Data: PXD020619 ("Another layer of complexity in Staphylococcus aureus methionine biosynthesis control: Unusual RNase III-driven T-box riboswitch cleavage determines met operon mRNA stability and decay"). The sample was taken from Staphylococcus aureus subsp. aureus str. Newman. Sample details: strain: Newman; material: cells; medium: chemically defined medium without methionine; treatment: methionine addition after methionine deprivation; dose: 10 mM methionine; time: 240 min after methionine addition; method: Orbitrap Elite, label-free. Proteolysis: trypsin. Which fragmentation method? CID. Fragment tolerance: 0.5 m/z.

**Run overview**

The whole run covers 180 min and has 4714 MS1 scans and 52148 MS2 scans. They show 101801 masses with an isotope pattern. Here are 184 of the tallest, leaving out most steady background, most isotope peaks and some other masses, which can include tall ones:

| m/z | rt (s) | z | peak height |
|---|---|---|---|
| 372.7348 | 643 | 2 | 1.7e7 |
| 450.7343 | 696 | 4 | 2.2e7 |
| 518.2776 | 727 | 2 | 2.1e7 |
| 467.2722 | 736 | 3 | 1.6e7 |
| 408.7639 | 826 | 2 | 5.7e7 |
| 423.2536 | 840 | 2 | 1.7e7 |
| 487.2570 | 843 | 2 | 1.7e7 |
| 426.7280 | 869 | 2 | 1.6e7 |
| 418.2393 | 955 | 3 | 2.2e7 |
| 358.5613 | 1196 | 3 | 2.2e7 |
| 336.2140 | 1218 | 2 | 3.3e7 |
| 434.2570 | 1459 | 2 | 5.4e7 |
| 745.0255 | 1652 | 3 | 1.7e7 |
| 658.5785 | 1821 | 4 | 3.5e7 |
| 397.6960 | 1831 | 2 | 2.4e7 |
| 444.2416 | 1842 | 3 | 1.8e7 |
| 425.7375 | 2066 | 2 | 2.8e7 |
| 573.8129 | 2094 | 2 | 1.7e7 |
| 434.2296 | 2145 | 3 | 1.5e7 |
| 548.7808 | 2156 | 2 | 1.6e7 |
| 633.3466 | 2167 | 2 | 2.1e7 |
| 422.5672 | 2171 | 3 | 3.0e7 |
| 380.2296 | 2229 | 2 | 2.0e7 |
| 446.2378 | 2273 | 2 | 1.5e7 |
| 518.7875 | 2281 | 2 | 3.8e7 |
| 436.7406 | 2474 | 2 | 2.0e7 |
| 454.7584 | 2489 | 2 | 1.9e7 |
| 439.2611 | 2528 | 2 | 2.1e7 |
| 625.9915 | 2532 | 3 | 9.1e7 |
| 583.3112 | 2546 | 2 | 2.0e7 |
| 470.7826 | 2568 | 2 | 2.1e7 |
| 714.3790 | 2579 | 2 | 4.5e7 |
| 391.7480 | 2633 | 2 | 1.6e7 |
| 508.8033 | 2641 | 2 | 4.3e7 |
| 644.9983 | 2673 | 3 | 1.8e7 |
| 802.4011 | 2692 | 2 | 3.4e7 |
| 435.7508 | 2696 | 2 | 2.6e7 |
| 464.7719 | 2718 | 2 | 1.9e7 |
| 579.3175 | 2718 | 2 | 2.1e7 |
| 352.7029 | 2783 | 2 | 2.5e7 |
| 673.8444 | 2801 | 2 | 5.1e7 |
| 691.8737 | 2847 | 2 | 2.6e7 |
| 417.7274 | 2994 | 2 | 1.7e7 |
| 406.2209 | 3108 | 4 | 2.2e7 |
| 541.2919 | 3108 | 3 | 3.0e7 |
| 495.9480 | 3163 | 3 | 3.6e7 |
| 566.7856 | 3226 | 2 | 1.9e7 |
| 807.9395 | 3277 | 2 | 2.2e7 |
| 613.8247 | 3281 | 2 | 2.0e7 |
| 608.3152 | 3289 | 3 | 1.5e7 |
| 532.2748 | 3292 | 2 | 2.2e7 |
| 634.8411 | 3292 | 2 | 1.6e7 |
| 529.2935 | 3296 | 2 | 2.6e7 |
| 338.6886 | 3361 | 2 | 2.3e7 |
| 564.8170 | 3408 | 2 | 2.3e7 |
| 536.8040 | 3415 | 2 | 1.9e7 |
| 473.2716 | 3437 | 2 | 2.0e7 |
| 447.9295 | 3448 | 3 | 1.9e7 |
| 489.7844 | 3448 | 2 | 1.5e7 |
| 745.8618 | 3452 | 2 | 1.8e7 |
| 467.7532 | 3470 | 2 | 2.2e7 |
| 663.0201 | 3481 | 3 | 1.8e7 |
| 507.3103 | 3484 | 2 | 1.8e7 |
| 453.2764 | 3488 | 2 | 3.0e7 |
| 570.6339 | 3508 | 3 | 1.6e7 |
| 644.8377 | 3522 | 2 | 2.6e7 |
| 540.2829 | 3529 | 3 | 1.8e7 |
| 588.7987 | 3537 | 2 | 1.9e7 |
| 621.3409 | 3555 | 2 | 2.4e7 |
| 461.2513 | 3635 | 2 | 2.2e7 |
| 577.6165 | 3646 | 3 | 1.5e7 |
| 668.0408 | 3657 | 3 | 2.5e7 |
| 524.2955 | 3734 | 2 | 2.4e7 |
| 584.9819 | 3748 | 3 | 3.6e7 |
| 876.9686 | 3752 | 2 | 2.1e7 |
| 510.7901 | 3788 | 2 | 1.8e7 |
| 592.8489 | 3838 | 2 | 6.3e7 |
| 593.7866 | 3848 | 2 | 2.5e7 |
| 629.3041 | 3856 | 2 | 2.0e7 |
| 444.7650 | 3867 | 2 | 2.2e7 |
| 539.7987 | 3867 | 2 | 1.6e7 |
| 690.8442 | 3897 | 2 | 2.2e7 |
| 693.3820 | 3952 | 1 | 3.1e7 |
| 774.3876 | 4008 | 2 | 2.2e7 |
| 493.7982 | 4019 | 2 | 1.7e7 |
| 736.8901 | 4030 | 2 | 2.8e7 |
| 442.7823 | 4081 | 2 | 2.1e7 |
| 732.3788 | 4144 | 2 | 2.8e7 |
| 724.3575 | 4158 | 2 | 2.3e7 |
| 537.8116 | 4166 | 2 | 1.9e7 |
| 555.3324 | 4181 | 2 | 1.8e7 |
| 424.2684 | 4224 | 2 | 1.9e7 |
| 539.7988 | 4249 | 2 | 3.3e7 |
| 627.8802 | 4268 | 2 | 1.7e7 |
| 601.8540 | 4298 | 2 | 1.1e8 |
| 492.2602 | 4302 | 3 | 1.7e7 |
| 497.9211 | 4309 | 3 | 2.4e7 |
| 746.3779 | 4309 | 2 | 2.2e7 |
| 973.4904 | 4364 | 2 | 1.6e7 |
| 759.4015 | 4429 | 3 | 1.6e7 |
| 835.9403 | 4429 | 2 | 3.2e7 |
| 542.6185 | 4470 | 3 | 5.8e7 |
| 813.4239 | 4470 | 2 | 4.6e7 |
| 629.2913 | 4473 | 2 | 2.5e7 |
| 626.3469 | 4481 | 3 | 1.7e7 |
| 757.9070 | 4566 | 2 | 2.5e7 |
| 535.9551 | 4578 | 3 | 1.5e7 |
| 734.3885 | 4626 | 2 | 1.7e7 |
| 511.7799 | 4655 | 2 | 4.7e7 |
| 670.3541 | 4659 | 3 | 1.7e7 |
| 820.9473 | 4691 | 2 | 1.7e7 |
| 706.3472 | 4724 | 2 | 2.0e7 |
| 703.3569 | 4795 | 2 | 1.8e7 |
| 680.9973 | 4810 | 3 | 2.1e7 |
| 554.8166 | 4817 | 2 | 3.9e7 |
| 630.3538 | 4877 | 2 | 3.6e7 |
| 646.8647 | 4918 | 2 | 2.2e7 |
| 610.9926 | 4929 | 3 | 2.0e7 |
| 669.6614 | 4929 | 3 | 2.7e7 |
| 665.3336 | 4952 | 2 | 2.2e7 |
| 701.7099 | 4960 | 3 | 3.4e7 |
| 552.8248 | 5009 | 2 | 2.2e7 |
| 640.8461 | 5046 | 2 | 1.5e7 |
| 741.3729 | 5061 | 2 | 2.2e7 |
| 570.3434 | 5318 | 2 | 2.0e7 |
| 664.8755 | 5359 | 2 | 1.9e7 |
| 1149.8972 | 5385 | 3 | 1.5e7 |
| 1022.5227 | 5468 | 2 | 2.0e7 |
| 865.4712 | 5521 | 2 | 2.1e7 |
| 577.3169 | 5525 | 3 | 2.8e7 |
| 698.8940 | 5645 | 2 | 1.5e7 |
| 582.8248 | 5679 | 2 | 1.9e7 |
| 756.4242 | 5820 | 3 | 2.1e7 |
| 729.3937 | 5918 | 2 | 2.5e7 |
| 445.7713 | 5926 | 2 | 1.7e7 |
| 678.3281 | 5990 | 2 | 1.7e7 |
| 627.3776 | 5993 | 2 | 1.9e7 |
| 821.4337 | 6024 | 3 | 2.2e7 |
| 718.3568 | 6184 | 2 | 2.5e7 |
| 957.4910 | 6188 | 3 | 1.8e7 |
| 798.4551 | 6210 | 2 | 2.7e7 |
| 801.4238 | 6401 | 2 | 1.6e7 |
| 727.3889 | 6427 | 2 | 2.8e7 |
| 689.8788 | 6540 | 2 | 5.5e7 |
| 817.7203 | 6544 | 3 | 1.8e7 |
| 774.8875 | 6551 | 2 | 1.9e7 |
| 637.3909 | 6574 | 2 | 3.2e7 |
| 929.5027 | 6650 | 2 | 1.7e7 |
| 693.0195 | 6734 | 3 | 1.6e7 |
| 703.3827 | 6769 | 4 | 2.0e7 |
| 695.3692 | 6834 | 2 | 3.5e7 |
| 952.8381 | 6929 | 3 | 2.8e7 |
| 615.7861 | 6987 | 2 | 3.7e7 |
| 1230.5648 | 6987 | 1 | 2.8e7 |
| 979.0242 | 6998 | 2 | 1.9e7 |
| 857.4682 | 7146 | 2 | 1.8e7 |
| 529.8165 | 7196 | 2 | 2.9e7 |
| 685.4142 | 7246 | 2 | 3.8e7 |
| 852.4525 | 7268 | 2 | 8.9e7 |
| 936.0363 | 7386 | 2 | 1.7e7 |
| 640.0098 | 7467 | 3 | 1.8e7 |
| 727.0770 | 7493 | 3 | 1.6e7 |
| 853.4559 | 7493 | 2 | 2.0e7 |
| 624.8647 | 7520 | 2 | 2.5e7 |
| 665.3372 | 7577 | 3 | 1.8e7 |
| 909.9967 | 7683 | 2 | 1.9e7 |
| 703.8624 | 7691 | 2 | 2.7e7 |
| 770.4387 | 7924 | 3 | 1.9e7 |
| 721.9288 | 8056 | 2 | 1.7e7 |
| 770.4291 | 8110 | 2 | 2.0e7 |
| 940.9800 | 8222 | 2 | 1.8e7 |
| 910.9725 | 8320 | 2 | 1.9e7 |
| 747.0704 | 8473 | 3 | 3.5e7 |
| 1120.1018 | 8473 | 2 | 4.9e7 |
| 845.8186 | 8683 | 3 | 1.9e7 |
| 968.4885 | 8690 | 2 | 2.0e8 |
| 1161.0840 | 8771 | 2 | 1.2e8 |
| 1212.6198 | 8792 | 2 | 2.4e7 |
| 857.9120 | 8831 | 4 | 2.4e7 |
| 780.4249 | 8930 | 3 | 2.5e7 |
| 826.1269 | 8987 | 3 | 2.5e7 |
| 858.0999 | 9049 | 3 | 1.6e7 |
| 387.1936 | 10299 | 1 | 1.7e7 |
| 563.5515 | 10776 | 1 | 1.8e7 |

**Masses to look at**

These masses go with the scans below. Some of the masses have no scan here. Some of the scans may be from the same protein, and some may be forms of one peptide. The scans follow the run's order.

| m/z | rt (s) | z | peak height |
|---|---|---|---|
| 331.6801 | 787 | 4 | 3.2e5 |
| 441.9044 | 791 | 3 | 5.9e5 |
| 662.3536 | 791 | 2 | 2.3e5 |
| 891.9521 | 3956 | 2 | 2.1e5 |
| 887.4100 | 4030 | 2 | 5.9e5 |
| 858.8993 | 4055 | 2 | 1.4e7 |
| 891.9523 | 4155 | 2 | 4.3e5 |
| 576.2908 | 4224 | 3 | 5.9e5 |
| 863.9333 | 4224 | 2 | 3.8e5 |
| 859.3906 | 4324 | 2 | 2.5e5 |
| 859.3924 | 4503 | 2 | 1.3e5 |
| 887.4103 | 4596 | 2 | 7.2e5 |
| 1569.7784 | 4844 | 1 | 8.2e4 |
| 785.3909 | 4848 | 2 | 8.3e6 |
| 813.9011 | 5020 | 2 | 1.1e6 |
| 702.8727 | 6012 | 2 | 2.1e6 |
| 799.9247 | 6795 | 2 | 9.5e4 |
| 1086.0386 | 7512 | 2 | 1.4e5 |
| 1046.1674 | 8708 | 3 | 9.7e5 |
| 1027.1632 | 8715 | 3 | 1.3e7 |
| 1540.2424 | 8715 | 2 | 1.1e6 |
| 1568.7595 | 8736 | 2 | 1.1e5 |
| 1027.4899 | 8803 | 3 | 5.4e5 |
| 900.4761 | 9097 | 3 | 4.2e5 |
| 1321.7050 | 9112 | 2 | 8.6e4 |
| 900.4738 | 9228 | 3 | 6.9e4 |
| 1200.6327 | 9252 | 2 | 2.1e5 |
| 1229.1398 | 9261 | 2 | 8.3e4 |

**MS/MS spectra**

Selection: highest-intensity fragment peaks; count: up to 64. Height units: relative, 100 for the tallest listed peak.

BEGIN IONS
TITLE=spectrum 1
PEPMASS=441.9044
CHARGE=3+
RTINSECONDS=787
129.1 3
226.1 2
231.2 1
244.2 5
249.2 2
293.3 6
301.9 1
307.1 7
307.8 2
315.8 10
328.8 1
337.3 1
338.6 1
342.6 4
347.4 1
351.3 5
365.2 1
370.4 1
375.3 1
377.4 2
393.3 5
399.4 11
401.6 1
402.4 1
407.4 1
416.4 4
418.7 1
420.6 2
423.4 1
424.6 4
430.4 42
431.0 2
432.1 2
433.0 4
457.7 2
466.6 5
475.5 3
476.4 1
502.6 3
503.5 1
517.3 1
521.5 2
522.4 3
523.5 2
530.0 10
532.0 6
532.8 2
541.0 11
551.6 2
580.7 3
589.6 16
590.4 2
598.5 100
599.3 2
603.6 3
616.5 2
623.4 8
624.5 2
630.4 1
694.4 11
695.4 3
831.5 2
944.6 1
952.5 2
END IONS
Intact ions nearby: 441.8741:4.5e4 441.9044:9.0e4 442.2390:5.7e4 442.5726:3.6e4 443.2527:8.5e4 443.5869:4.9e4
Top hit: KHNLHATFMPK
Reliability: 99%
Peak assignments: y2 +PK = 244.2, y4 +FM = 522.4, y5 +T = 623.4, y6 +A = 694.4, y7++ +H = 416.4, y9++ +NL = 530.0, y10++ +H = 598.5, y10+++ = 399.4, b6++ = 351.3, b9++ +TFM = 541.0, y1-H2O = 129.1, y2-H2O = 226.1, b5++ or y8+++ = 315.8, b10++ or y10-H2O++ = 589.6, y5 M+1 = 624.5, y6 M+1 = 695.4

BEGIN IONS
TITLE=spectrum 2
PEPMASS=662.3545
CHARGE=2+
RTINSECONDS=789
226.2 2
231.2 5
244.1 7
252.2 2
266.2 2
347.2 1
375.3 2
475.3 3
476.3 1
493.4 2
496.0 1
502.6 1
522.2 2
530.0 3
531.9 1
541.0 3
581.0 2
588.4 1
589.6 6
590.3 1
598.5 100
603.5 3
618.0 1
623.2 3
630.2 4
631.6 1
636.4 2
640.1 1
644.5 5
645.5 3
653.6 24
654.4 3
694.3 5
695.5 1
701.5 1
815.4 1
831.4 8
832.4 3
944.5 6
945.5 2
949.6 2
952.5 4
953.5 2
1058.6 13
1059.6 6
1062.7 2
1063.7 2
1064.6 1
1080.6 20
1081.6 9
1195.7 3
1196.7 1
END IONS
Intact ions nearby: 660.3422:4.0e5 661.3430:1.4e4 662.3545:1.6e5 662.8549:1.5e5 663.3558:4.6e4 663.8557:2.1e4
Same neutral mass as scan 1, at another charge and at about the same time. The peaks in common include that scan's b9++, y2, y5, y6, y9++ and y10++.
Top hit: KHNLHATFMPK
Reliability: 99%
Peak assignments: y2 +PK = 244.1, y5 +TFM = 623.2, y6 +A = 694.3, y7 +H = 831.4, y8 +L = 944.5, y9 +N = 1058.6, y9++ = 530.0, y10 +H = 1195.7, y10++ = 598.5, b4 = 493.4, b5 +H = 630.2, b8 +ATF = 949.6, b9 +M = 1080.6, b9++ = 541.0, y2-H2O = 226.2, b4-H2O = 475.3, precursor-H2O++ = 653.6, y6 M+1 = 695.5, y7 M+1 = 832.4, y8 M+1 = 945.5, y9 M+1 = 1059.6, b9 M+1 = 1081.6, y10 M+1 = 1196.7

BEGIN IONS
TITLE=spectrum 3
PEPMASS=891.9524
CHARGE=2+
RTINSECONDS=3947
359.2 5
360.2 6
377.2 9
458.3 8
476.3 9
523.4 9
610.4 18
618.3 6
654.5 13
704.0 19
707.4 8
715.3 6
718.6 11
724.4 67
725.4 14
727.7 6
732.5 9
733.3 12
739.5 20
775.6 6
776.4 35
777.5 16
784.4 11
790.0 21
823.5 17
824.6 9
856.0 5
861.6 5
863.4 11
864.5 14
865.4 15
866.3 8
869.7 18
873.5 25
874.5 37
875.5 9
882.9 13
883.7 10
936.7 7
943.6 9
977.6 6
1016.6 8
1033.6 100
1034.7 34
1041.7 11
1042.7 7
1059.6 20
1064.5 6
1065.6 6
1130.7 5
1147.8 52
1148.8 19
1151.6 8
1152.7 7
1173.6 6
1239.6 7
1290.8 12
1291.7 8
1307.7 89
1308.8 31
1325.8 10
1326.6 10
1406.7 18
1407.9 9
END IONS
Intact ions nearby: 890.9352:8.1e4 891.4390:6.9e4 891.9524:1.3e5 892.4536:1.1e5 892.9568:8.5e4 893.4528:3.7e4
Top hit: GFTAVC(cam)NPLVNSYK(cam)R
Reliability: 70%
Peak assignments: y3 +YK(cam)R = 523.4, y4 +S = 610.4, y5 +N = 724.4, y6 +V = 823.5, y7 +L = 936.7, y8 +P = 1033.6, y9 +N = 1147.8, y10 +C(cam) = 1307.7, y10++ = 654.5, y11++ +V = 704.0, y12++ +A = 739.5, y13++ +T = 790.0, y14++ +F = 863.4, b4 = 377.2, b5 +V = 476.3, b10 = 1059.6, b11 +N = 1173.6, y5-NH3 = 707.4, y8-NH3 = 1016.6, y9-NH3 = 1130.7, y10-NH3 = 1290.8, b4-H2O = 359.2, b5-H2O = 458.3, b6-H2O = 618.3, b7-NH3 = 733.3, b10-H2O = 1041.7, y11 or b13-NH3 = 1406.7, precursor-H2O++ = 882.9, y5 M+1 = 725.4, y6 M+1 = 824.6, y8 M+1 = 1034.7, y9 M+1 = 1148.8, y10-NH3 M+1 = 1291.7, y10 M+1 = 1308.8

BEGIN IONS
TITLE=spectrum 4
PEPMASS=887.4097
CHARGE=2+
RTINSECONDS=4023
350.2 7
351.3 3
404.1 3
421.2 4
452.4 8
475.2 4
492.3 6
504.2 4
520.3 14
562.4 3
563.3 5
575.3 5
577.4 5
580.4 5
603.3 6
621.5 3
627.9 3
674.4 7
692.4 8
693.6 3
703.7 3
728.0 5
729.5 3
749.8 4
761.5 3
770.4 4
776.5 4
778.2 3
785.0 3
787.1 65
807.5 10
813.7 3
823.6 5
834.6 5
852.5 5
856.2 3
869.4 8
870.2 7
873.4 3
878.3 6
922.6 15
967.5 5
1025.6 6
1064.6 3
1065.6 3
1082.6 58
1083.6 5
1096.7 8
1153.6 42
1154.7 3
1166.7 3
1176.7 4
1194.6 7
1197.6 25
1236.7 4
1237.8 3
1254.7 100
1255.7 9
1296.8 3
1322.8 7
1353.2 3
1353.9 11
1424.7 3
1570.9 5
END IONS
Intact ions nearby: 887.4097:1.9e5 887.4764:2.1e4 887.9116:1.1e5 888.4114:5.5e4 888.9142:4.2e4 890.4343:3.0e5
Top hit: unassigned

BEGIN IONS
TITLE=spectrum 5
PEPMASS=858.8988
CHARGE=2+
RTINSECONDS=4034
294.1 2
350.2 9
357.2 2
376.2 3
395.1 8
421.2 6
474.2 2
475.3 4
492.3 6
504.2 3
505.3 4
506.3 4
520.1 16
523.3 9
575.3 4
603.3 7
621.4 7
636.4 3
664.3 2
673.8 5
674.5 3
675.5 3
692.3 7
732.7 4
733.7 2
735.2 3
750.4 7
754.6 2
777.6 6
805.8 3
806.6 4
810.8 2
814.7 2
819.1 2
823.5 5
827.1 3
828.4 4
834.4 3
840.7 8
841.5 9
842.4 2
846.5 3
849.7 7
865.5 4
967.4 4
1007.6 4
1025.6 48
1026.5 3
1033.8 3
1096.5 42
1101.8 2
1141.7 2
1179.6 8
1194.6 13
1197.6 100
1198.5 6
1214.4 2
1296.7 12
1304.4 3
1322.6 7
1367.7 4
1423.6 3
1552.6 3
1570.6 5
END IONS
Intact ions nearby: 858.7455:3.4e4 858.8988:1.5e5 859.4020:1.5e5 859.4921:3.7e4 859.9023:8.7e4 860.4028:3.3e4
Top hit: YADAVTAC(cam)DNIQTFK
Reliability: 99%
Peak assignments: y2 +FK = 294.1, y3 +T = 395.1, y4 +Q = 523.3, y5 +I = 636.4, y6 +N = 750.4, y7 +D = 865.5, y8 +C(cam) = 1025.6, y9 +A = 1096.5, y10 +T = 1197.6, y11 +V = 1296.7, y12 +A = 1367.7, b3 +YAD = 350.2, b4 +A = 421.2, b5 +V = 520.1, b6 +T = 621.4, b7 +A = 692.3, b9 +C(cam)D = 967.4, b11 +NI = 1194.6, b12 +Q = 1322.6, b13 +T = 1423.6, b14 +F = 1570.6, y4-H2O = 505.3, y8-H2O = 1007.6, y10-H2O = 1179.6, b6-H2O = 603.3, b8-H2O = 834.4, b14-H2O = 1552.6, a5 = 492.3, a7 = 664.3, y8 M+1 = 1026.5, y10 M+1 = 1198.5

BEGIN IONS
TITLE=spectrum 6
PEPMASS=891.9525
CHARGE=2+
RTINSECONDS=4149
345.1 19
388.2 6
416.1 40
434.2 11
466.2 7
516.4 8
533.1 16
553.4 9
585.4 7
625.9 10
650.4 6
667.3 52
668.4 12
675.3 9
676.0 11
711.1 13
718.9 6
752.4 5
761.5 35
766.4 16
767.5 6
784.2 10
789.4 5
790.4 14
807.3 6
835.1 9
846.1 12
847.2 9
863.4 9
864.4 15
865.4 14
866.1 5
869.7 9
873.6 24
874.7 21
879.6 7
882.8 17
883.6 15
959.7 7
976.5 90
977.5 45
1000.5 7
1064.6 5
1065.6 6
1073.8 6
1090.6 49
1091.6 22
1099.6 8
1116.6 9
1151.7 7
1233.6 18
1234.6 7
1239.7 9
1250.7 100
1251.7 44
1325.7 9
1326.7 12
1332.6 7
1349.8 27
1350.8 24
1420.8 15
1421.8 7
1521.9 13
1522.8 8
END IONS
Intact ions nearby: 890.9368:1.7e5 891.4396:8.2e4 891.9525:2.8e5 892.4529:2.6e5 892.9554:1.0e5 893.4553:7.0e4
Top hit: (cam)-GFTAVC(cam)NPLVNSYKR
Reliability: 40%
Peak assignments: y3 +YKR = 466.2, y4 +S = 553.4, y5 +N = 667.3, y6 +V = 766.4, y7 +L = 879.6, y8 +P = 976.5, y9 +N = 1090.6, y10 +C(cam) = 1250.7, y10++ = 625.9, y11 +V = 1349.8, y12 +A = 1420.8, y12++ = 711.1, y13 +T = 1521.9, y13++ = 761.5, y14++ +F = 835.1, b4 = 434.2, b7 +VC(cam)N = 807.3, b10 +PLV = 1116.6, y5-NH3 = 650.4, y8-NH3 = 959.7, y10-NH3 = 1233.6, y11-NH3 = 1332.6, y13-H2O++ = 752.4, b3-H2O = 345.1, b4-H2O = 416.1, b6-H2O = 675.3, b7-H2O = 789.4, b7-NH3 = 790.4, b9-NH3 = 1000.5, b10-NH3 = 1099.6, precursor-H2O++ = 882.8, y5 M+1 = 668.4, y6 M+1 = 767.5, y8 M+1 = 977.5, y9 M+1 = 1091.6, y10-NH3 M+1 = 1234.6, y10 M+1 = 1251.7, y11 M+1 = 1350.8, y12 M+1 = 1421.8, y13 M+1 = 1522.8

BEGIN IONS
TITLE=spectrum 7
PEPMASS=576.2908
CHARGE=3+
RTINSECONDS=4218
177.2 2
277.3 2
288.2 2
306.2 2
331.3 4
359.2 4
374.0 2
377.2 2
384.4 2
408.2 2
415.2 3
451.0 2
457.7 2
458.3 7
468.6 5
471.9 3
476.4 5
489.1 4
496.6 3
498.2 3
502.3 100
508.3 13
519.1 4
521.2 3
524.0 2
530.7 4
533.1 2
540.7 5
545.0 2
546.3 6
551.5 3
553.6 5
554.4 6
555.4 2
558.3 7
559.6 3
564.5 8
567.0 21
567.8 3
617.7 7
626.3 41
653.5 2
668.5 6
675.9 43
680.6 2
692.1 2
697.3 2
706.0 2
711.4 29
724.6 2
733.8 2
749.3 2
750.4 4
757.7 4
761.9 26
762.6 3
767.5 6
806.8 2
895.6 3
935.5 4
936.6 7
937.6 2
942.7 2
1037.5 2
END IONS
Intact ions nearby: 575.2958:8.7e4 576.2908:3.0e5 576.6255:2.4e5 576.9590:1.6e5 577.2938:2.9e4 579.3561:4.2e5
Top hit: GFTAVC(cam)NPLVN(deam)SYKR
Reliability: 95%
Peak assignments: y4 = 553.6, y5 +N(deam) = 668.5, y6 +V = 767.5, y10++ = 626.3, y11++ +V = 675.9, y12++ +A = 711.4, y13++ +T = 761.9, y13+++ = 508.3, b5 = 476.4, b7 +C(cam)N = 750.4, b5-H2O = 458.3, a2 = 177.2

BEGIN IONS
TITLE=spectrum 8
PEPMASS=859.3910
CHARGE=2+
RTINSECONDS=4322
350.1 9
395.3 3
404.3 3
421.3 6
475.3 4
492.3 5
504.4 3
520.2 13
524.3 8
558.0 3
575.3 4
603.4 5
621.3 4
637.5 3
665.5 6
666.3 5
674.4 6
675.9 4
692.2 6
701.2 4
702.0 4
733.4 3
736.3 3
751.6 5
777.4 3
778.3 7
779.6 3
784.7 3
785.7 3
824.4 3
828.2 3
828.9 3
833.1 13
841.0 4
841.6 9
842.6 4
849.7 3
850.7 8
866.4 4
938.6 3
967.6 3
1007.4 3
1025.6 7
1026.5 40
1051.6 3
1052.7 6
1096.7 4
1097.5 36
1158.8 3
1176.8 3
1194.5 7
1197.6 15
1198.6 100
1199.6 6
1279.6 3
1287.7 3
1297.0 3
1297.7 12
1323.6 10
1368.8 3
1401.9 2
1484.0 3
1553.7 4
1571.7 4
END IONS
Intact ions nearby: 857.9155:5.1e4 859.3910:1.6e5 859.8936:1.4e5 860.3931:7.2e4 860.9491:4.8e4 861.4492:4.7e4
Relative to scan 5, the neutral mass is about 0.98 Da heavier. The peaks in common include scan 5's b3, b4, b5, b6, b7, b9, b11 and y3.
Top hit: YADAVTAC(cam)DNIQ(deam)TFK
Reliability: 99%
Peak assignments: y3 +TFK = 395.3, y4 +Q(deam) = 524.3, y5 +I = 637.5, y6 +N = 751.6, y7 +D = 866.4, y8 +C(cam) = 1026.5, y9 +A = 1097.5, y10 +T = 1198.6, y11 +V = 1297.7, b3 +YAD = 350.1, b4 +A = 421.3, b5 +V = 520.2, b6 +T = 621.3, b7 +A = 692.2, b9 +C(cam)D = 967.6, b11 +NI = 1194.5, b12 +Q(deam) = 1323.6, b14 +TF = 1571.7, y11-H2O = 1279.6, b6-H2O = 603.4, b7-H2O = 674.4, b14-H2O = 1553.7, a5 = 492.3, a8 = 824.4, y10 M+1 = 1199.6

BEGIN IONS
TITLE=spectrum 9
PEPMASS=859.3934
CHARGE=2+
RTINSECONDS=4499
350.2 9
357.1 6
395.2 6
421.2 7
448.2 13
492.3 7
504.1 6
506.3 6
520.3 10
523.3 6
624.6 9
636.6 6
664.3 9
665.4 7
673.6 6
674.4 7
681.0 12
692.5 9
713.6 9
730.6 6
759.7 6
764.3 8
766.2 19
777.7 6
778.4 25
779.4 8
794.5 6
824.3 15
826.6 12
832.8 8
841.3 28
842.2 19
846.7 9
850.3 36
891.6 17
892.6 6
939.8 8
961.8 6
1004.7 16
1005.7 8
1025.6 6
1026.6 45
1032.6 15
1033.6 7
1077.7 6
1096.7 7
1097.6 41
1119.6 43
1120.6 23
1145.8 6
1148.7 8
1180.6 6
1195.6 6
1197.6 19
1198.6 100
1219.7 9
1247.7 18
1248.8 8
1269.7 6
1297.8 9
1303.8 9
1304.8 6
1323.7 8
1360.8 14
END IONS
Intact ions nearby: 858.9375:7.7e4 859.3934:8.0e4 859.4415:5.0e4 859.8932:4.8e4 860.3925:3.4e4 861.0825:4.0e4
Same precursor as scan 8, but 3 min later. A modification may sit on another residue here, which would move the fragments between the two sites. The peaks in common include that scan's b5, b7, b12, y3, y8, y9, y10 and y11.
Top hit: YADAVTAC(cam)DN(deam)IQTFK
Reliability: 95%
Peak assignments: y3 +TFK = 395.2, y4 +Q = 523.3, y5 +I = 636.6, y8 +C(cam)DN(deam) = 1026.6, y9 +A = 1097.6, y10 +T = 1198.6, y11 +V = 1297.8, b3 +YAD = 350.2, b4 +A = 421.2, b5 +V = 520.3, b7 +TA = 692.5, b11 = 1195.6, b12 +Q = 1323.7, y4-NH3 = 506.3, y10-H2O = 1180.6, b7-H2O = 674.4, a5 = 492.3, precursor-H2O++ = 850.3

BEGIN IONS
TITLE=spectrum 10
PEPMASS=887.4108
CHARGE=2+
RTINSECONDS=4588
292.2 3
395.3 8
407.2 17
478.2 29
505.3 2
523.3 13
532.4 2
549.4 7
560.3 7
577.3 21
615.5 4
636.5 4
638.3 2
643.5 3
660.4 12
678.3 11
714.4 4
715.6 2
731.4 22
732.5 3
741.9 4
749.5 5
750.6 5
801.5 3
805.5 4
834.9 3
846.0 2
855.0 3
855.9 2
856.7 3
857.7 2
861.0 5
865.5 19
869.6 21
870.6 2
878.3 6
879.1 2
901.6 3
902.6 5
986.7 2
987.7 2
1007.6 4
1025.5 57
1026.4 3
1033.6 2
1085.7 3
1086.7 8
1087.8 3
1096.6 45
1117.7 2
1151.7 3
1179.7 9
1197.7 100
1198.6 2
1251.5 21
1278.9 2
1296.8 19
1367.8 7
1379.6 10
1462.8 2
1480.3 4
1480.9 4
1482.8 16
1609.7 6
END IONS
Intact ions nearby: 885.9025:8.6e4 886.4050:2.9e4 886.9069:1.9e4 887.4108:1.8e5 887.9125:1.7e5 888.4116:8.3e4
Relative to scan 5, the neutral mass is about 57.02 Da heavier. Recurring here: that scan's y5, y6, y7, y8, y9, y10, y11 and y12. Moved by the same mass: that scan's b3 to 407.2, b4 to 478.2, b5 to 577.3, b6 to 678.3, b7 to 749.5.
Top hit: (cam)-YADAVTAC(cam)DNIQTFK
Reliability: 70%
Peak assignments: y3 +TFK = 395.3, y4 +Q = 523.3, y5 +I = 636.5, y6 +N = 750.6, y7 +D = 865.5, y8 +C(cam) = 1025.5, y9 +A = 1096.6, y10 +T = 1197.7, y11 +V = 1296.8, y12 +A = 1367.8, y13 +D = 1482.8, y13++ = 741.9, b2 +(cam)-YA = 292.2, b3 +D = 407.2, b4 +A = 478.2, b5 +V = 577.3, b6 +T = 678.3, b7 +A = 749.5, b11 = 1251.5, b12 +Q = 1379.6, y4-H2O = 505.3, y8-H2O = 1007.6, y10-H2O = 1179.7, b5-NH3 = 560.3, b6-H2O = 660.4, b7-H2O = 731.4, b13-H2O = 1462.8, b14-H2O = 1609.7, a5 = 549.4, y8 M+1 = 1026.4, y10 M+1 = 1198.6

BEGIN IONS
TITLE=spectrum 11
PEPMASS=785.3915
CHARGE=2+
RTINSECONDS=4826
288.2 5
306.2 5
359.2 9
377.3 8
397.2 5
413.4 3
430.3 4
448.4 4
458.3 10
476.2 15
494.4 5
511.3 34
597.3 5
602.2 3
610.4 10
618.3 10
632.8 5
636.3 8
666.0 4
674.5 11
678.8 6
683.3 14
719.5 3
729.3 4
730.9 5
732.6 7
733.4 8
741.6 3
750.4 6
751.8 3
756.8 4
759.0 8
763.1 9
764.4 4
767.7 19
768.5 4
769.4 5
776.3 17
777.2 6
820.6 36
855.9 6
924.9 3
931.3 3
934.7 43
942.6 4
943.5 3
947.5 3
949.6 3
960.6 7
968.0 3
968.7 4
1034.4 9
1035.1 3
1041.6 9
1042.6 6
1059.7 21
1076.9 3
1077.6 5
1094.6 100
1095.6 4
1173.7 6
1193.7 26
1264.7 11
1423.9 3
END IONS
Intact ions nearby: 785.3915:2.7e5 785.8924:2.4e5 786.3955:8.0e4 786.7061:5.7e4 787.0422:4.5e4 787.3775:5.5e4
Relative to scan 7, the neutral mass is about 157.08 Da lighter. Shared peaks include scan 7's b5 and b7. Moved by the same mass, divided by the ion's charge: scan 7's y5 to 511.3 (y4 here), y6 to 610.4 (y5 here), y13++ to 683.3 (y12++ here).
Top hit: GFTAVC(cam)NPLVNSYK
Reliability: 99%
Peak assignments: y3 +SYK = 397.2, y4 +N = 511.3, y5 +V = 610.4, y7 +PL = 820.6, y8 +N = 934.7, y9 +C(cam) = 1094.6, y10 +V = 1193.7, y11 +A = 1264.7, y12++ +T = 683.3, b3 +GFT = 306.2, b4 +A = 377.3, b5 +V = 476.2, b6 +C(cam) = 636.3, b7 +N = 750.4, b9 +PL = 960.6, b10 +V = 1059.7, b11 +N = 1173.7, b13 +SY = 1423.9, y4-NH3 = 494.4, y9-NH3 = 1077.6, y12-H2O++ = 674.5, b3-H2O = 288.2, b4-H2O = 359.2, b5-H2O = 458.3, b6-H2O = 618.3, b7-NH3 = 733.4, b9-H2O = 942.6, b10-H2O = 1041.6, a5 = 448.4, precursor-H2O++ = 776.3, y9 M+1 = 1095.6

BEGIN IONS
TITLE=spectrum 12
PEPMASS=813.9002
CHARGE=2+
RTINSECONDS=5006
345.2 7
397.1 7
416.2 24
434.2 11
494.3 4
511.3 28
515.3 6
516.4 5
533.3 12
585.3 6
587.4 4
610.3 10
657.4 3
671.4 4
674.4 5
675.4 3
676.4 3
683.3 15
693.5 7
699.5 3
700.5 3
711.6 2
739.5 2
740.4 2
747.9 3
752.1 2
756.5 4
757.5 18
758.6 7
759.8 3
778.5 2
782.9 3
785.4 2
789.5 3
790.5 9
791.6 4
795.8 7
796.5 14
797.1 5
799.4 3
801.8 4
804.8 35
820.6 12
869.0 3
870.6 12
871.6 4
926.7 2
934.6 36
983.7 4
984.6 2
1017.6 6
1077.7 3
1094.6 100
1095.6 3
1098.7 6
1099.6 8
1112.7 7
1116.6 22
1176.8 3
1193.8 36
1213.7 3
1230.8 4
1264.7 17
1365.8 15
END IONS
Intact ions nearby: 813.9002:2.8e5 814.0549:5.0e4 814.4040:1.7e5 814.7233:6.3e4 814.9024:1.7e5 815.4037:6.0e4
Top hit: not identified

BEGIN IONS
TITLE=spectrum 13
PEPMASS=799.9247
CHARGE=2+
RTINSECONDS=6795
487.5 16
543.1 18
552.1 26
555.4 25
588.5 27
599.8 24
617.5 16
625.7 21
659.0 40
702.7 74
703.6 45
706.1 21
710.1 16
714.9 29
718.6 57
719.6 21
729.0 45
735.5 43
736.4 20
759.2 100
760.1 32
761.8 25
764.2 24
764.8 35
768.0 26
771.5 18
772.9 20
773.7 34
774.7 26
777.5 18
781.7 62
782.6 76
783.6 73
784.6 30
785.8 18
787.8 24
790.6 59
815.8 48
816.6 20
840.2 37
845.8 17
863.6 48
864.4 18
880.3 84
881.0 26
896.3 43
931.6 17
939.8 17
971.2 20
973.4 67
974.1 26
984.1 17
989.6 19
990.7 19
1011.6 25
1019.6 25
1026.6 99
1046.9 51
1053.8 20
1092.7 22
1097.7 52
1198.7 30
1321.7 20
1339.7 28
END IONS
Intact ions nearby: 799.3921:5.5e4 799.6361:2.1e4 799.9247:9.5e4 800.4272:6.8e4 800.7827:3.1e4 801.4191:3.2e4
Top hit: GLTETAYQFTAGVLK
Reliability: 99%
Peak assignments: y5 = 487.5, y6 +T = 588.5, y7 +F = 735.5, y8 +Q = 863.6, y9 +Y = 1026.6, y10 +A = 1097.7, y11 +T = 1198.7, y13++ +TE = 714.9, y14++ +L = 771.5, b9 = 1011.6, b13 = 1339.7, b6-H2O = 555.4, b13-H2O = 1321.7, precursor-H2O++ = 790.6

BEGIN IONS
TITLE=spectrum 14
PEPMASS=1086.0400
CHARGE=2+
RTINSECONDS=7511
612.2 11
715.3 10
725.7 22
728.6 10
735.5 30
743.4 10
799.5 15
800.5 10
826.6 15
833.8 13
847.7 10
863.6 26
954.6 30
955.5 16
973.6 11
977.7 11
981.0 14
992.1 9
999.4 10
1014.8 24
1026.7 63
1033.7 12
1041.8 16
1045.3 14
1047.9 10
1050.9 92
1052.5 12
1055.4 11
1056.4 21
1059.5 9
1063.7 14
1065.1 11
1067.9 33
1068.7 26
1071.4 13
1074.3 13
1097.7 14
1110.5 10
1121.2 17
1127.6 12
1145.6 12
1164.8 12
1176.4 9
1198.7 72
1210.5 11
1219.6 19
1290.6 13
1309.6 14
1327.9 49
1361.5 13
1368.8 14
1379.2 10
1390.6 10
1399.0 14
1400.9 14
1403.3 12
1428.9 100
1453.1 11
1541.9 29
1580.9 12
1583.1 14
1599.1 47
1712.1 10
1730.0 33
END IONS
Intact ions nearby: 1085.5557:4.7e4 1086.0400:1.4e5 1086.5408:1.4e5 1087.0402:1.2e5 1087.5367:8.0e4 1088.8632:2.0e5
Relative to scan 13, this peptide measures about 572.23 Da heavier. Recurring here: that scan's y7, y8, y9, y10, y11 and y13++.
Top hit: PNTEMGLTETAYQFTAGVLK
Reliability: 99%
Peak assignments: y7 = 735.5, y8 +Q = 863.6, y9 +Y = 1026.7, y10 +A = 1097.7, y11 +T = 1198.7, y12 +E = 1327.9, y13 +T = 1428.9, y13++ = 715.3, y14 +L = 1541.9, y15 +G = 1599.1, y16 +M = 1730.0, b7 = 743.4, b9 +TE = 973.6, b11 +TA = 1145.6, b8-H2O = 826.6, b11-H2O = 1127.6, b12-H2O = 1290.6

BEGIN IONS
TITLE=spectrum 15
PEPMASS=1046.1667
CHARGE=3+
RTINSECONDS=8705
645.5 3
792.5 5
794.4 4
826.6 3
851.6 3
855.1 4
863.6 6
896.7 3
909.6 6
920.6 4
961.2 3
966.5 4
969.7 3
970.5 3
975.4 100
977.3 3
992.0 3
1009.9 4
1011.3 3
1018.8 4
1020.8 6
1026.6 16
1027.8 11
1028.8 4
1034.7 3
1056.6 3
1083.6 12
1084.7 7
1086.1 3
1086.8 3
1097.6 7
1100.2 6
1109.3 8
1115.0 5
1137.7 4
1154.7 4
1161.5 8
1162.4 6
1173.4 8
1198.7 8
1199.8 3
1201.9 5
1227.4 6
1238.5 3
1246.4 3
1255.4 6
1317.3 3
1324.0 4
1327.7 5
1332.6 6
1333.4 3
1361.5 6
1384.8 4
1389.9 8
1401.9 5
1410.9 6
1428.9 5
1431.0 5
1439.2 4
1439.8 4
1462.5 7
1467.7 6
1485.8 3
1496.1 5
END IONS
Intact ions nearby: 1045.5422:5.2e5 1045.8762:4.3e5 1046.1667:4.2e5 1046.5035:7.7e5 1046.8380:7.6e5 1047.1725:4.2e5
Top hit: not identified

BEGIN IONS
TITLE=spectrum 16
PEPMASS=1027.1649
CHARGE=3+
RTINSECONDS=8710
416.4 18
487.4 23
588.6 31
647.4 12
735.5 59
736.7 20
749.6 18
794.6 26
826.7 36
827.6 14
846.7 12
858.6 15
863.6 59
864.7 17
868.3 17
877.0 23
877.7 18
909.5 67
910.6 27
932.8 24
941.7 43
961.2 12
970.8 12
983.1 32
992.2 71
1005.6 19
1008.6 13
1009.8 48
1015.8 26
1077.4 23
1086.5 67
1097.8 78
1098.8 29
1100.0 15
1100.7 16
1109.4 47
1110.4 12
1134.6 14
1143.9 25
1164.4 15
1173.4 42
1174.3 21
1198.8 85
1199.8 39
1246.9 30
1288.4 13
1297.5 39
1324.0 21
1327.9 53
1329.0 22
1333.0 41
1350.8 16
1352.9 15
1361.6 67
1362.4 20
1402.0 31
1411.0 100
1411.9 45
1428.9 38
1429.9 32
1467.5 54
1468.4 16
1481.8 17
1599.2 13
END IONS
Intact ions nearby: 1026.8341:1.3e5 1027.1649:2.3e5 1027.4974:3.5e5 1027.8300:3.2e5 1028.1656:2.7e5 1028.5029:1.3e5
Against scan 14, this peptide measures about 908.41 Da heavier. Shared peaks include scan 14's y7, y8, y10, y11, y12 and y13.
Top hit: GKENAFFDPNTEMGLTETAYQFTAGVLK
Reliability: 99%
Peak assignments: y4 = 416.4, y5 +A = 487.4, y6 +T = 588.6, y7 +F = 735.5, y8 +Q = 863.6, y10 +AY = 1097.8, y11 +T = 1198.8, y12 +E = 1327.9, y13 +T = 1428.9, y20++ = 1086.5, y21++ +D = 1143.9, b6 = 647.4, b7 +F = 794.6, b8 +D = 909.5, b12 = 1350.8, b13 +M = 1481.8, b15++ +GL = 826.7, b16++ +T = 877.0, b17++ +E = 941.7, b18++ +T = 992.2, b20++ +AY = 1109.4, b21++ +Q = 1173.4, b22++ +F = 1246.9, b23++ +T = 1297.5, b24++ +A = 1333.0, b25++ +G = 1361.6, b26++ +V = 1411.0, b27++ +L = 1467.5, y8-NH3 = 846.7, y20-H2O++ = 1077.4, b17-H2O++ = 932.8, b18-H2O++ = 983.1, b21-H2O++ = 1164.4, b23-H2O++ = 1288.4, b26-H2O++ = 1402.0, y27+++ or y9-H2O = 1008.6, y7 M+1 = 736.7, y8 M+1 = 864.7, b8 M+1 = 910.6, y10 M+1 = 1098.8, y11 M+1 = 1199.8, y12 M+1 = 1329.0, y13 M+1 = 1429.9

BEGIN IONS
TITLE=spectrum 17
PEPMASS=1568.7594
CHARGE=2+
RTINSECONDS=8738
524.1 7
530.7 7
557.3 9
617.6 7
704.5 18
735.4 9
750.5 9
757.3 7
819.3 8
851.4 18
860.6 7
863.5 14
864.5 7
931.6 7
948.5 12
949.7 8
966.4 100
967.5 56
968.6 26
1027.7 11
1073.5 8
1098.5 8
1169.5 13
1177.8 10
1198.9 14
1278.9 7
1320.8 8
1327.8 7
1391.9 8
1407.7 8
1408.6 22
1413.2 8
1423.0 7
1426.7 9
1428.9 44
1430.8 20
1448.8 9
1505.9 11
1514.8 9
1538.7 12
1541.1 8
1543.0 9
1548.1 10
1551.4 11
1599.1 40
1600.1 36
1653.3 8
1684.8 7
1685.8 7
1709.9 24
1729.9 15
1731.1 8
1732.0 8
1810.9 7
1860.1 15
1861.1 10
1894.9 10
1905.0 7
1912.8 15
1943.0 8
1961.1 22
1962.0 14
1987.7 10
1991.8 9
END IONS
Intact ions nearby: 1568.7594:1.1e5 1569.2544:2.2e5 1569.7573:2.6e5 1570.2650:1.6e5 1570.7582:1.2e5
Top hit: (cam)-GKENAFFDPNTEMGLTETAYQFTAGVLK
Reliability: 25%
Competing matches: GK(cam)ENAFFDPNTEMGLTETAYQFTAGVLK, probability 10%
Peak assignments (best match): y7 = 735.4, y8 +Q = 863.5, y11 +TAY = 1198.9, y12 +E = 1327.8, y13 +T = 1428.9, y15 +GL = 1599.1, y16 +M = 1729.9, b5 = 557.3, b6 +F = 704.5, b7 +F = 851.4, b8 +D = 966.4, b10 +PN = 1177.8, b11 +T = 1278.9, b12 +E = 1407.7, b13 +M = 1538.7, y18-NH3 = 1943.0, b8-H2O = 948.5, y8 M+1 = 864.5, b8-H2O M+1 = 949.7, b8 M+1 = 967.5, y15 M+1 = 1600.1, y16 M+1 = 1731.1

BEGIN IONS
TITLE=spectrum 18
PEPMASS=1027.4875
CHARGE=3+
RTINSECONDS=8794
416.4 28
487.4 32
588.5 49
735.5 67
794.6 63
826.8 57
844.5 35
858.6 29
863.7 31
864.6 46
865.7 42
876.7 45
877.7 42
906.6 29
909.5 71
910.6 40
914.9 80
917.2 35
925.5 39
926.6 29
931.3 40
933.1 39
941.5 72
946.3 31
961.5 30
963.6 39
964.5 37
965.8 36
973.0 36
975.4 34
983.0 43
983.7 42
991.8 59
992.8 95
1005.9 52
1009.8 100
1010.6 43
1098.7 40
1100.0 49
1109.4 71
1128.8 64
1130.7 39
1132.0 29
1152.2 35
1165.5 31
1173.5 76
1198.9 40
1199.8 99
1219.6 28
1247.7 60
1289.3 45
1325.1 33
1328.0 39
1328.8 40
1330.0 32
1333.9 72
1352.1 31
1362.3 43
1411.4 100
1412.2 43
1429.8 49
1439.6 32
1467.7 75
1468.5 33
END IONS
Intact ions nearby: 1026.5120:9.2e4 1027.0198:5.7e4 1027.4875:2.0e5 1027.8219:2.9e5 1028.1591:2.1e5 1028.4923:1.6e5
Against scan 16, this peptide measures about 0.97 Da heavier. Recurring here: scan 16's b17++, b21++, b26++, b27++, y4, y5, y6 and y7.
Top hit: GKENAFFDPNTEMGLTETAYQ(deam)FTAGVLK
Reliability: 85%
Peak assignments: y4 = 416.4, y5 +A = 487.4, y6 +T = 588.5, y7 +F = 735.5, y8 +Q(deam) = 864.6, y10 +AY = 1098.7, y11 +T = 1199.8, y12 +E = 1328.8, y13 +T = 1429.8, b8 = 909.5, b15++ = 826.8, b17++ +TE = 941.5, b21++ = 1173.5, b26++ = 1411.4, b27++ +L = 1467.7, b8 M+1 = 910.6, y12 M+1 = 1330.0

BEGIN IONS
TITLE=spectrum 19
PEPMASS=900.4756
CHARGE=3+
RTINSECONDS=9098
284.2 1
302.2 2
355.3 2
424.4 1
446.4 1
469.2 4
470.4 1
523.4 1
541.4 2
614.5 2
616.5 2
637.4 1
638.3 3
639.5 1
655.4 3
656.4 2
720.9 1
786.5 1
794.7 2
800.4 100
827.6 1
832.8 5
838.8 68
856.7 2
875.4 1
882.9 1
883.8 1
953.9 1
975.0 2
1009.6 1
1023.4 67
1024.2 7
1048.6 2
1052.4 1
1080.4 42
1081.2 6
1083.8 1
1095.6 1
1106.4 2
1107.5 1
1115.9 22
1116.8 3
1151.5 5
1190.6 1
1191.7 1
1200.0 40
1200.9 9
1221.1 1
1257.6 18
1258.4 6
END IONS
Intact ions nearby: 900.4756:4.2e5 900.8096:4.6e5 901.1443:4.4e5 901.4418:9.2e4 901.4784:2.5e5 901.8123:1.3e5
Top hit: SVDPAANPYMALAAILEAGLDGIK(cam)NK
Reliability: 25%
Competing matches: SVDPAANPYMALAAILEAGLDGIKNK(cam), probability 5%
Peak assignments (best match): y18++ = 975.0, y19++ +P = 1023.4, y20++ +N = 1080.4, y21++ +A = 1115.9, y22++ +A = 1151.5, y23++ +P = 1200.0, y24++ +D = 1257.6, y24+++ = 838.8, b7 = 655.4, b7-NH3 = 638.3, b7-NH3 M+1 = 639.5, b7 M+1 = 656.4

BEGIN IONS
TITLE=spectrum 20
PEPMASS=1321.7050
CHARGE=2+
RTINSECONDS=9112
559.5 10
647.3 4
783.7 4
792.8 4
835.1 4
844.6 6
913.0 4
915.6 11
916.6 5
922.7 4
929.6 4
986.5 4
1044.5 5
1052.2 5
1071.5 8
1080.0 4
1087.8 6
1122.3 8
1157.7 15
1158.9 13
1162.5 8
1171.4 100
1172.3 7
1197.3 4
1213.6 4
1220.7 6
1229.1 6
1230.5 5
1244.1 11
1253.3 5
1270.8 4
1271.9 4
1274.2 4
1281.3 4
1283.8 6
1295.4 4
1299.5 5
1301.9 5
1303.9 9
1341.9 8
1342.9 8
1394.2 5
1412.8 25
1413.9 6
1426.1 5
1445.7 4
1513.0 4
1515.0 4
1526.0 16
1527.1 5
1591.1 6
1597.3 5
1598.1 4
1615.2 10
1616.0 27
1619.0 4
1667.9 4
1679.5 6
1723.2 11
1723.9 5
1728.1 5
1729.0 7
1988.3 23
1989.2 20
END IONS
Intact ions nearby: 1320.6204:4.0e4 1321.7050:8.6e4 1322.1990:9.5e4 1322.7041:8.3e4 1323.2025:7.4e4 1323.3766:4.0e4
Top hit: SVDPAANPYMALAAILEAGLDGIKNK
Reliability: 90%
Peak assignments: y5 = 559.5, y8 +GLD = 844.6, y10 +EA = 1044.5, y11 +L = 1157.7, y12 +I = 1270.8, y13 +A = 1341.9, y14 +A = 1412.8, y15 +L = 1526.0, y19 = 1988.3, y23++ = 1171.4, b12 = 1230.5, b13 +A = 1301.9, y23-H2O++ = 1162.5, b12-NH3 = 1213.6, b13-H2O = 1283.8, y9 or b9 = 915.6, y13 M+1 = 1342.9, y14 M+1 = 1413.9, y15 M+1 = 1527.1, y19 M+1 = 1989.2

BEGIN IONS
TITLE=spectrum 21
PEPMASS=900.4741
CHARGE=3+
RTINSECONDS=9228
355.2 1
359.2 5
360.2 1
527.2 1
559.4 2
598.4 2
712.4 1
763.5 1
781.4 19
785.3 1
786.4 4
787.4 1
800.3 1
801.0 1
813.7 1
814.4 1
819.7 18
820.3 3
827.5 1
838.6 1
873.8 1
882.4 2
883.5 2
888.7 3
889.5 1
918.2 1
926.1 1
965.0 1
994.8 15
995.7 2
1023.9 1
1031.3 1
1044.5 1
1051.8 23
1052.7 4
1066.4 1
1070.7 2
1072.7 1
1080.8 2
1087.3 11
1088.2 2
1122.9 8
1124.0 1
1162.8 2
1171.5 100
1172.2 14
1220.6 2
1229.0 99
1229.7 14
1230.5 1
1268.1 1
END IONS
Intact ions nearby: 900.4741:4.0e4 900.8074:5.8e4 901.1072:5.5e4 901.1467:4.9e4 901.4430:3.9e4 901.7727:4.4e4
Top hit: (cam)-SVDPAANPYMALAAILEAGLDGIKNK
Reliability: 35%
Peak assignments: y19++ = 994.8, y20++ +N = 1051.8, y21++ +A = 1087.3, y22++ +A = 1122.9, y23++ +P = 1171.5, y24++ +D = 1229.0, b3 +(cam)-SVD = 359.2, y23+++ or a8 = 781.4, b16-H2O++ or y24+++ = 819.7, b3 M+1 = 360.2

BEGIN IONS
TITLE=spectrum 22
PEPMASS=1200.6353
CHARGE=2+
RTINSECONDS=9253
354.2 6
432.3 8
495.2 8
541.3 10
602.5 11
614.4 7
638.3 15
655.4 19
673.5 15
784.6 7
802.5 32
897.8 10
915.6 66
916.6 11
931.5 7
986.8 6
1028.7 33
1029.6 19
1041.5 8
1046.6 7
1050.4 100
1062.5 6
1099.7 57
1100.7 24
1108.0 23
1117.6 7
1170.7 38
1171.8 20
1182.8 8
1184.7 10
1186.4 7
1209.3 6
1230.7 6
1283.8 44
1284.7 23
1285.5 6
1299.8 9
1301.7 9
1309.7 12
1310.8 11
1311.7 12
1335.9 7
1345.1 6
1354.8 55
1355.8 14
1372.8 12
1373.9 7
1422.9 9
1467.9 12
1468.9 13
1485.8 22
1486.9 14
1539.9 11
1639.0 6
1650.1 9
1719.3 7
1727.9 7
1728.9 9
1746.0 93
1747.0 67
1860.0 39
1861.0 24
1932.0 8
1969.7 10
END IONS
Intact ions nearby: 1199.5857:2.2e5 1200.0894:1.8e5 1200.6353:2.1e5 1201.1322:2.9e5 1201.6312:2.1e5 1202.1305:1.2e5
Compared with scan 20, the neutral mass is about 242.14 Da lighter. The peaks in common include that scan's b12 and b13. Shifted by that mass: scan 20's y8 to 602.5 (y6 here), y10 to 802.5 (y8 here), y11 to 915.6 (y9 here), y12 to 1028.7 (y10 here), y13 to 1099.7 (y11 here).
Top hit: SVDPAANPYMALAAILEAGLDGIK
Reliability: 90%
Peak assignments: y4 = 432.3, y6 +GL = 602.5, y7 +A = 673.5, y8 +E = 802.5, y9 +L = 915.6, y10 +I = 1028.7, y11 +A = 1099.7, y12 +A = 1170.7, y13 +L = 1283.8, y14 +A = 1354.8, y17 +PYM = 1746.0, y18 +N = 1860.0, y21++ +PAA = 1050.4, y22++ +D = 1108.0, b6 = 541.3, b10 = 1046.6, b11 +A = 1117.6, b12 +L = 1230.7, b13 +A = 1301.7, b14 +A = 1372.8, b15 +I = 1485.8, b17 +LE = 1727.9, y17-NH3 = 1728.9, b7-NH3 = 638.3, b7 or y7-H2O = 655.4, y15-H2O or b15-H2O = 1467.9, y15-NH3 or b15-NH3 = 1468.9, y9 M+1 = 916.6, y10 M+1 = 1029.6, y11 M+1 = 1100.7, y12 M+1 = 1171.8, y13 M+1 = 1284.7, y14 M+1 = 1355.8, b14 M+1 = 1373.9, b15 M+1 = 1486.9, y17 M+1 = 1747.0, y18 M+1 = 1861.0

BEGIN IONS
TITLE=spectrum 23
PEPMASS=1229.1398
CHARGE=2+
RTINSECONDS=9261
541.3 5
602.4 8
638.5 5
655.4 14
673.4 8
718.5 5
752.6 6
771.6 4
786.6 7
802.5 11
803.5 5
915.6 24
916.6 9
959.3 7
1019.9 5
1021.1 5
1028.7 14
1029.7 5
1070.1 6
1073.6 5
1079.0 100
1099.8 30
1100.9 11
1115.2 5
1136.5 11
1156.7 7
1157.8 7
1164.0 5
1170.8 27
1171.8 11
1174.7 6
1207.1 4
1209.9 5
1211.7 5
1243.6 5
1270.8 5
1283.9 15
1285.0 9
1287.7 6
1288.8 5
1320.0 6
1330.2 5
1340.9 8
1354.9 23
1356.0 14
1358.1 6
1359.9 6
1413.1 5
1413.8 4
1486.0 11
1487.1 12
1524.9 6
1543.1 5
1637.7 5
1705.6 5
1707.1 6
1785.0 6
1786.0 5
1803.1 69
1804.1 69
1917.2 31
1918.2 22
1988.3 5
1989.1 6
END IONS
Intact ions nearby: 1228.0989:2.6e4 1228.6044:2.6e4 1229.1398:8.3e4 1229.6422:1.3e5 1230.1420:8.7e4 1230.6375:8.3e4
Top hit: SVDPAANPYM(cam)ALAAILEAGLDGIK
Reliability: 50%
Peak assignments: y6 = 602.4, y7 +A = 673.4, y8 +E = 802.5, y9 +L = 915.6, y10 +I = 1028.7, y11 +A = 1099.8, y12 +A = 1170.8, y13 +L = 1283.9, y14 +A = 1354.9, y17 +PYM(cam) = 1803.1, y18 +N = 1917.2, y18++ = 959.3, y19 +A = 1988.3, y21++ +PA = 1079.0, y22++ +D = 1136.5, b6 = 541.3, b7 +N = 655.4, b8 +P = 752.6, b11 +YM(cam)A = 1174.7, b12 +L = 1287.7, b7-NH3 = 638.5, b11-H2O = 1156.7, b12-NH3 = 1270.8, y8 M+1 = 803.5, y9 M+1 = 916.6, y10 M+1 = 1029.7, y11 M+1 = 1100.9, y12 M+1 = 1171.8, y13 M+1 = 1285.0, b12 M+1 = 1288.8, y14 M+1 = 1356.0, y17 M+1 = 1804.1, y18 M+1 = 1918.2, y19 M+1 = 1989.1

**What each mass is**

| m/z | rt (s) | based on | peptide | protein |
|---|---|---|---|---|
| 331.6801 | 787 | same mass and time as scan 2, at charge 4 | KHNLHATFMPK | glnA |
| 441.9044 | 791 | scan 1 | KHNLHATFMPK | glnA |
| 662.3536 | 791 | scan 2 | KHNLHATFMPK | glnA |
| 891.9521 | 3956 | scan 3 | GFTAVC(cam)NPLVNSYK(cam)R (uncertain) | glnA, if the peptide is right |
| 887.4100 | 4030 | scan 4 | no label | - |
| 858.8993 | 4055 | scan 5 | YADAVTAC(cam)DNIQTFK | glnA |
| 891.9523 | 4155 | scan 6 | (cam)-GFTAVC(cam)NPLVNSYKR (only a guess) | glnA, if the peptide is right |
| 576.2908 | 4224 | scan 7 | GFTAVC(cam)NPLVN(deam)SYKR | glnA |
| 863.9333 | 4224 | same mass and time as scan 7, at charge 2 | GFTAVC(cam)NPLVN(deam)SYKR | glnA |
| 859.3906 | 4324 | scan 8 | YADAVTAC(cam)DNIQ(deam)TFK | glnA |
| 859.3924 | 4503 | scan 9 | YADAVTAC(cam)DN(deam)IQTFK | glnA |
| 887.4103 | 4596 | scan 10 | (cam)-YADAVTAC(cam)DNIQTFK (uncertain) | glnA, if the peptide is right |
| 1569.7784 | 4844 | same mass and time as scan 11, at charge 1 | GFTAVC(cam)NPLVNSYK | glnA |
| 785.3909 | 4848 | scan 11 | GFTAVC(cam)NPLVNSYK | glnA |
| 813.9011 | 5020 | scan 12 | no label | - |
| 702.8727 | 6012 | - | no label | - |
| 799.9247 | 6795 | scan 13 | GLTETAYQFTAGVLK | glnA |
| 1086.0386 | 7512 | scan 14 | PNTEMGLTETAYQFTAGVLK | glnA |
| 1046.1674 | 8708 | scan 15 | no label | - |
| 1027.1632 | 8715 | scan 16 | GKENAFFDPNTEMGLTETAYQFTAGVLK | glnA |
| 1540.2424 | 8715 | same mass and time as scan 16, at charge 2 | GKENAFFDPNTEMGLTETAYQFTAGVLK | glnA |
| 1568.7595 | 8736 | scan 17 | (cam)-GKENAFFDPNTEMGLTETAYQFTAGVLK (only a guess) | glnA, if the peptide is right |
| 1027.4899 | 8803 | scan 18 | GKENAFFDPNTEMGLTETAYQ(deam)FTAGVLK | glnA |
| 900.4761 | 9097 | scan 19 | SVDPAANPYMALAAILEAGLDGIK(cam)NK (only a guess) | glnA, if the peptide is right |
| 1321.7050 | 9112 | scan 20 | SVDPAANPYMALAAILEAGLDGIKNK | glnA |
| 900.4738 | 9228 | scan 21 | (cam)-SVDPAANPYMALAAILEAGLDGIKNK (only a guess) | glnA, if the peptide is right |
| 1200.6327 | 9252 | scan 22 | SVDPAANPYMALAAILEAGLDGIK | glnA |
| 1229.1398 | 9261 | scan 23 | SVDPAANPYM(cam)ALAAILEAGLDGIK (only a guess) | glnA, if the peptide is right |

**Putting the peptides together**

- Scans 1, 2, 5, 7, 8, 9, 11, 13, 14, 16, 18, 20 and 22: 9 peptides of Glutamine synthetase (glnA, P0A040). These scans cover residues 203-217, 226-236, 255-282, 286-300 and 338-363 of its 446 residues. Scans 3, 6, 10, 17, 19, 21 and 23 may belong here too.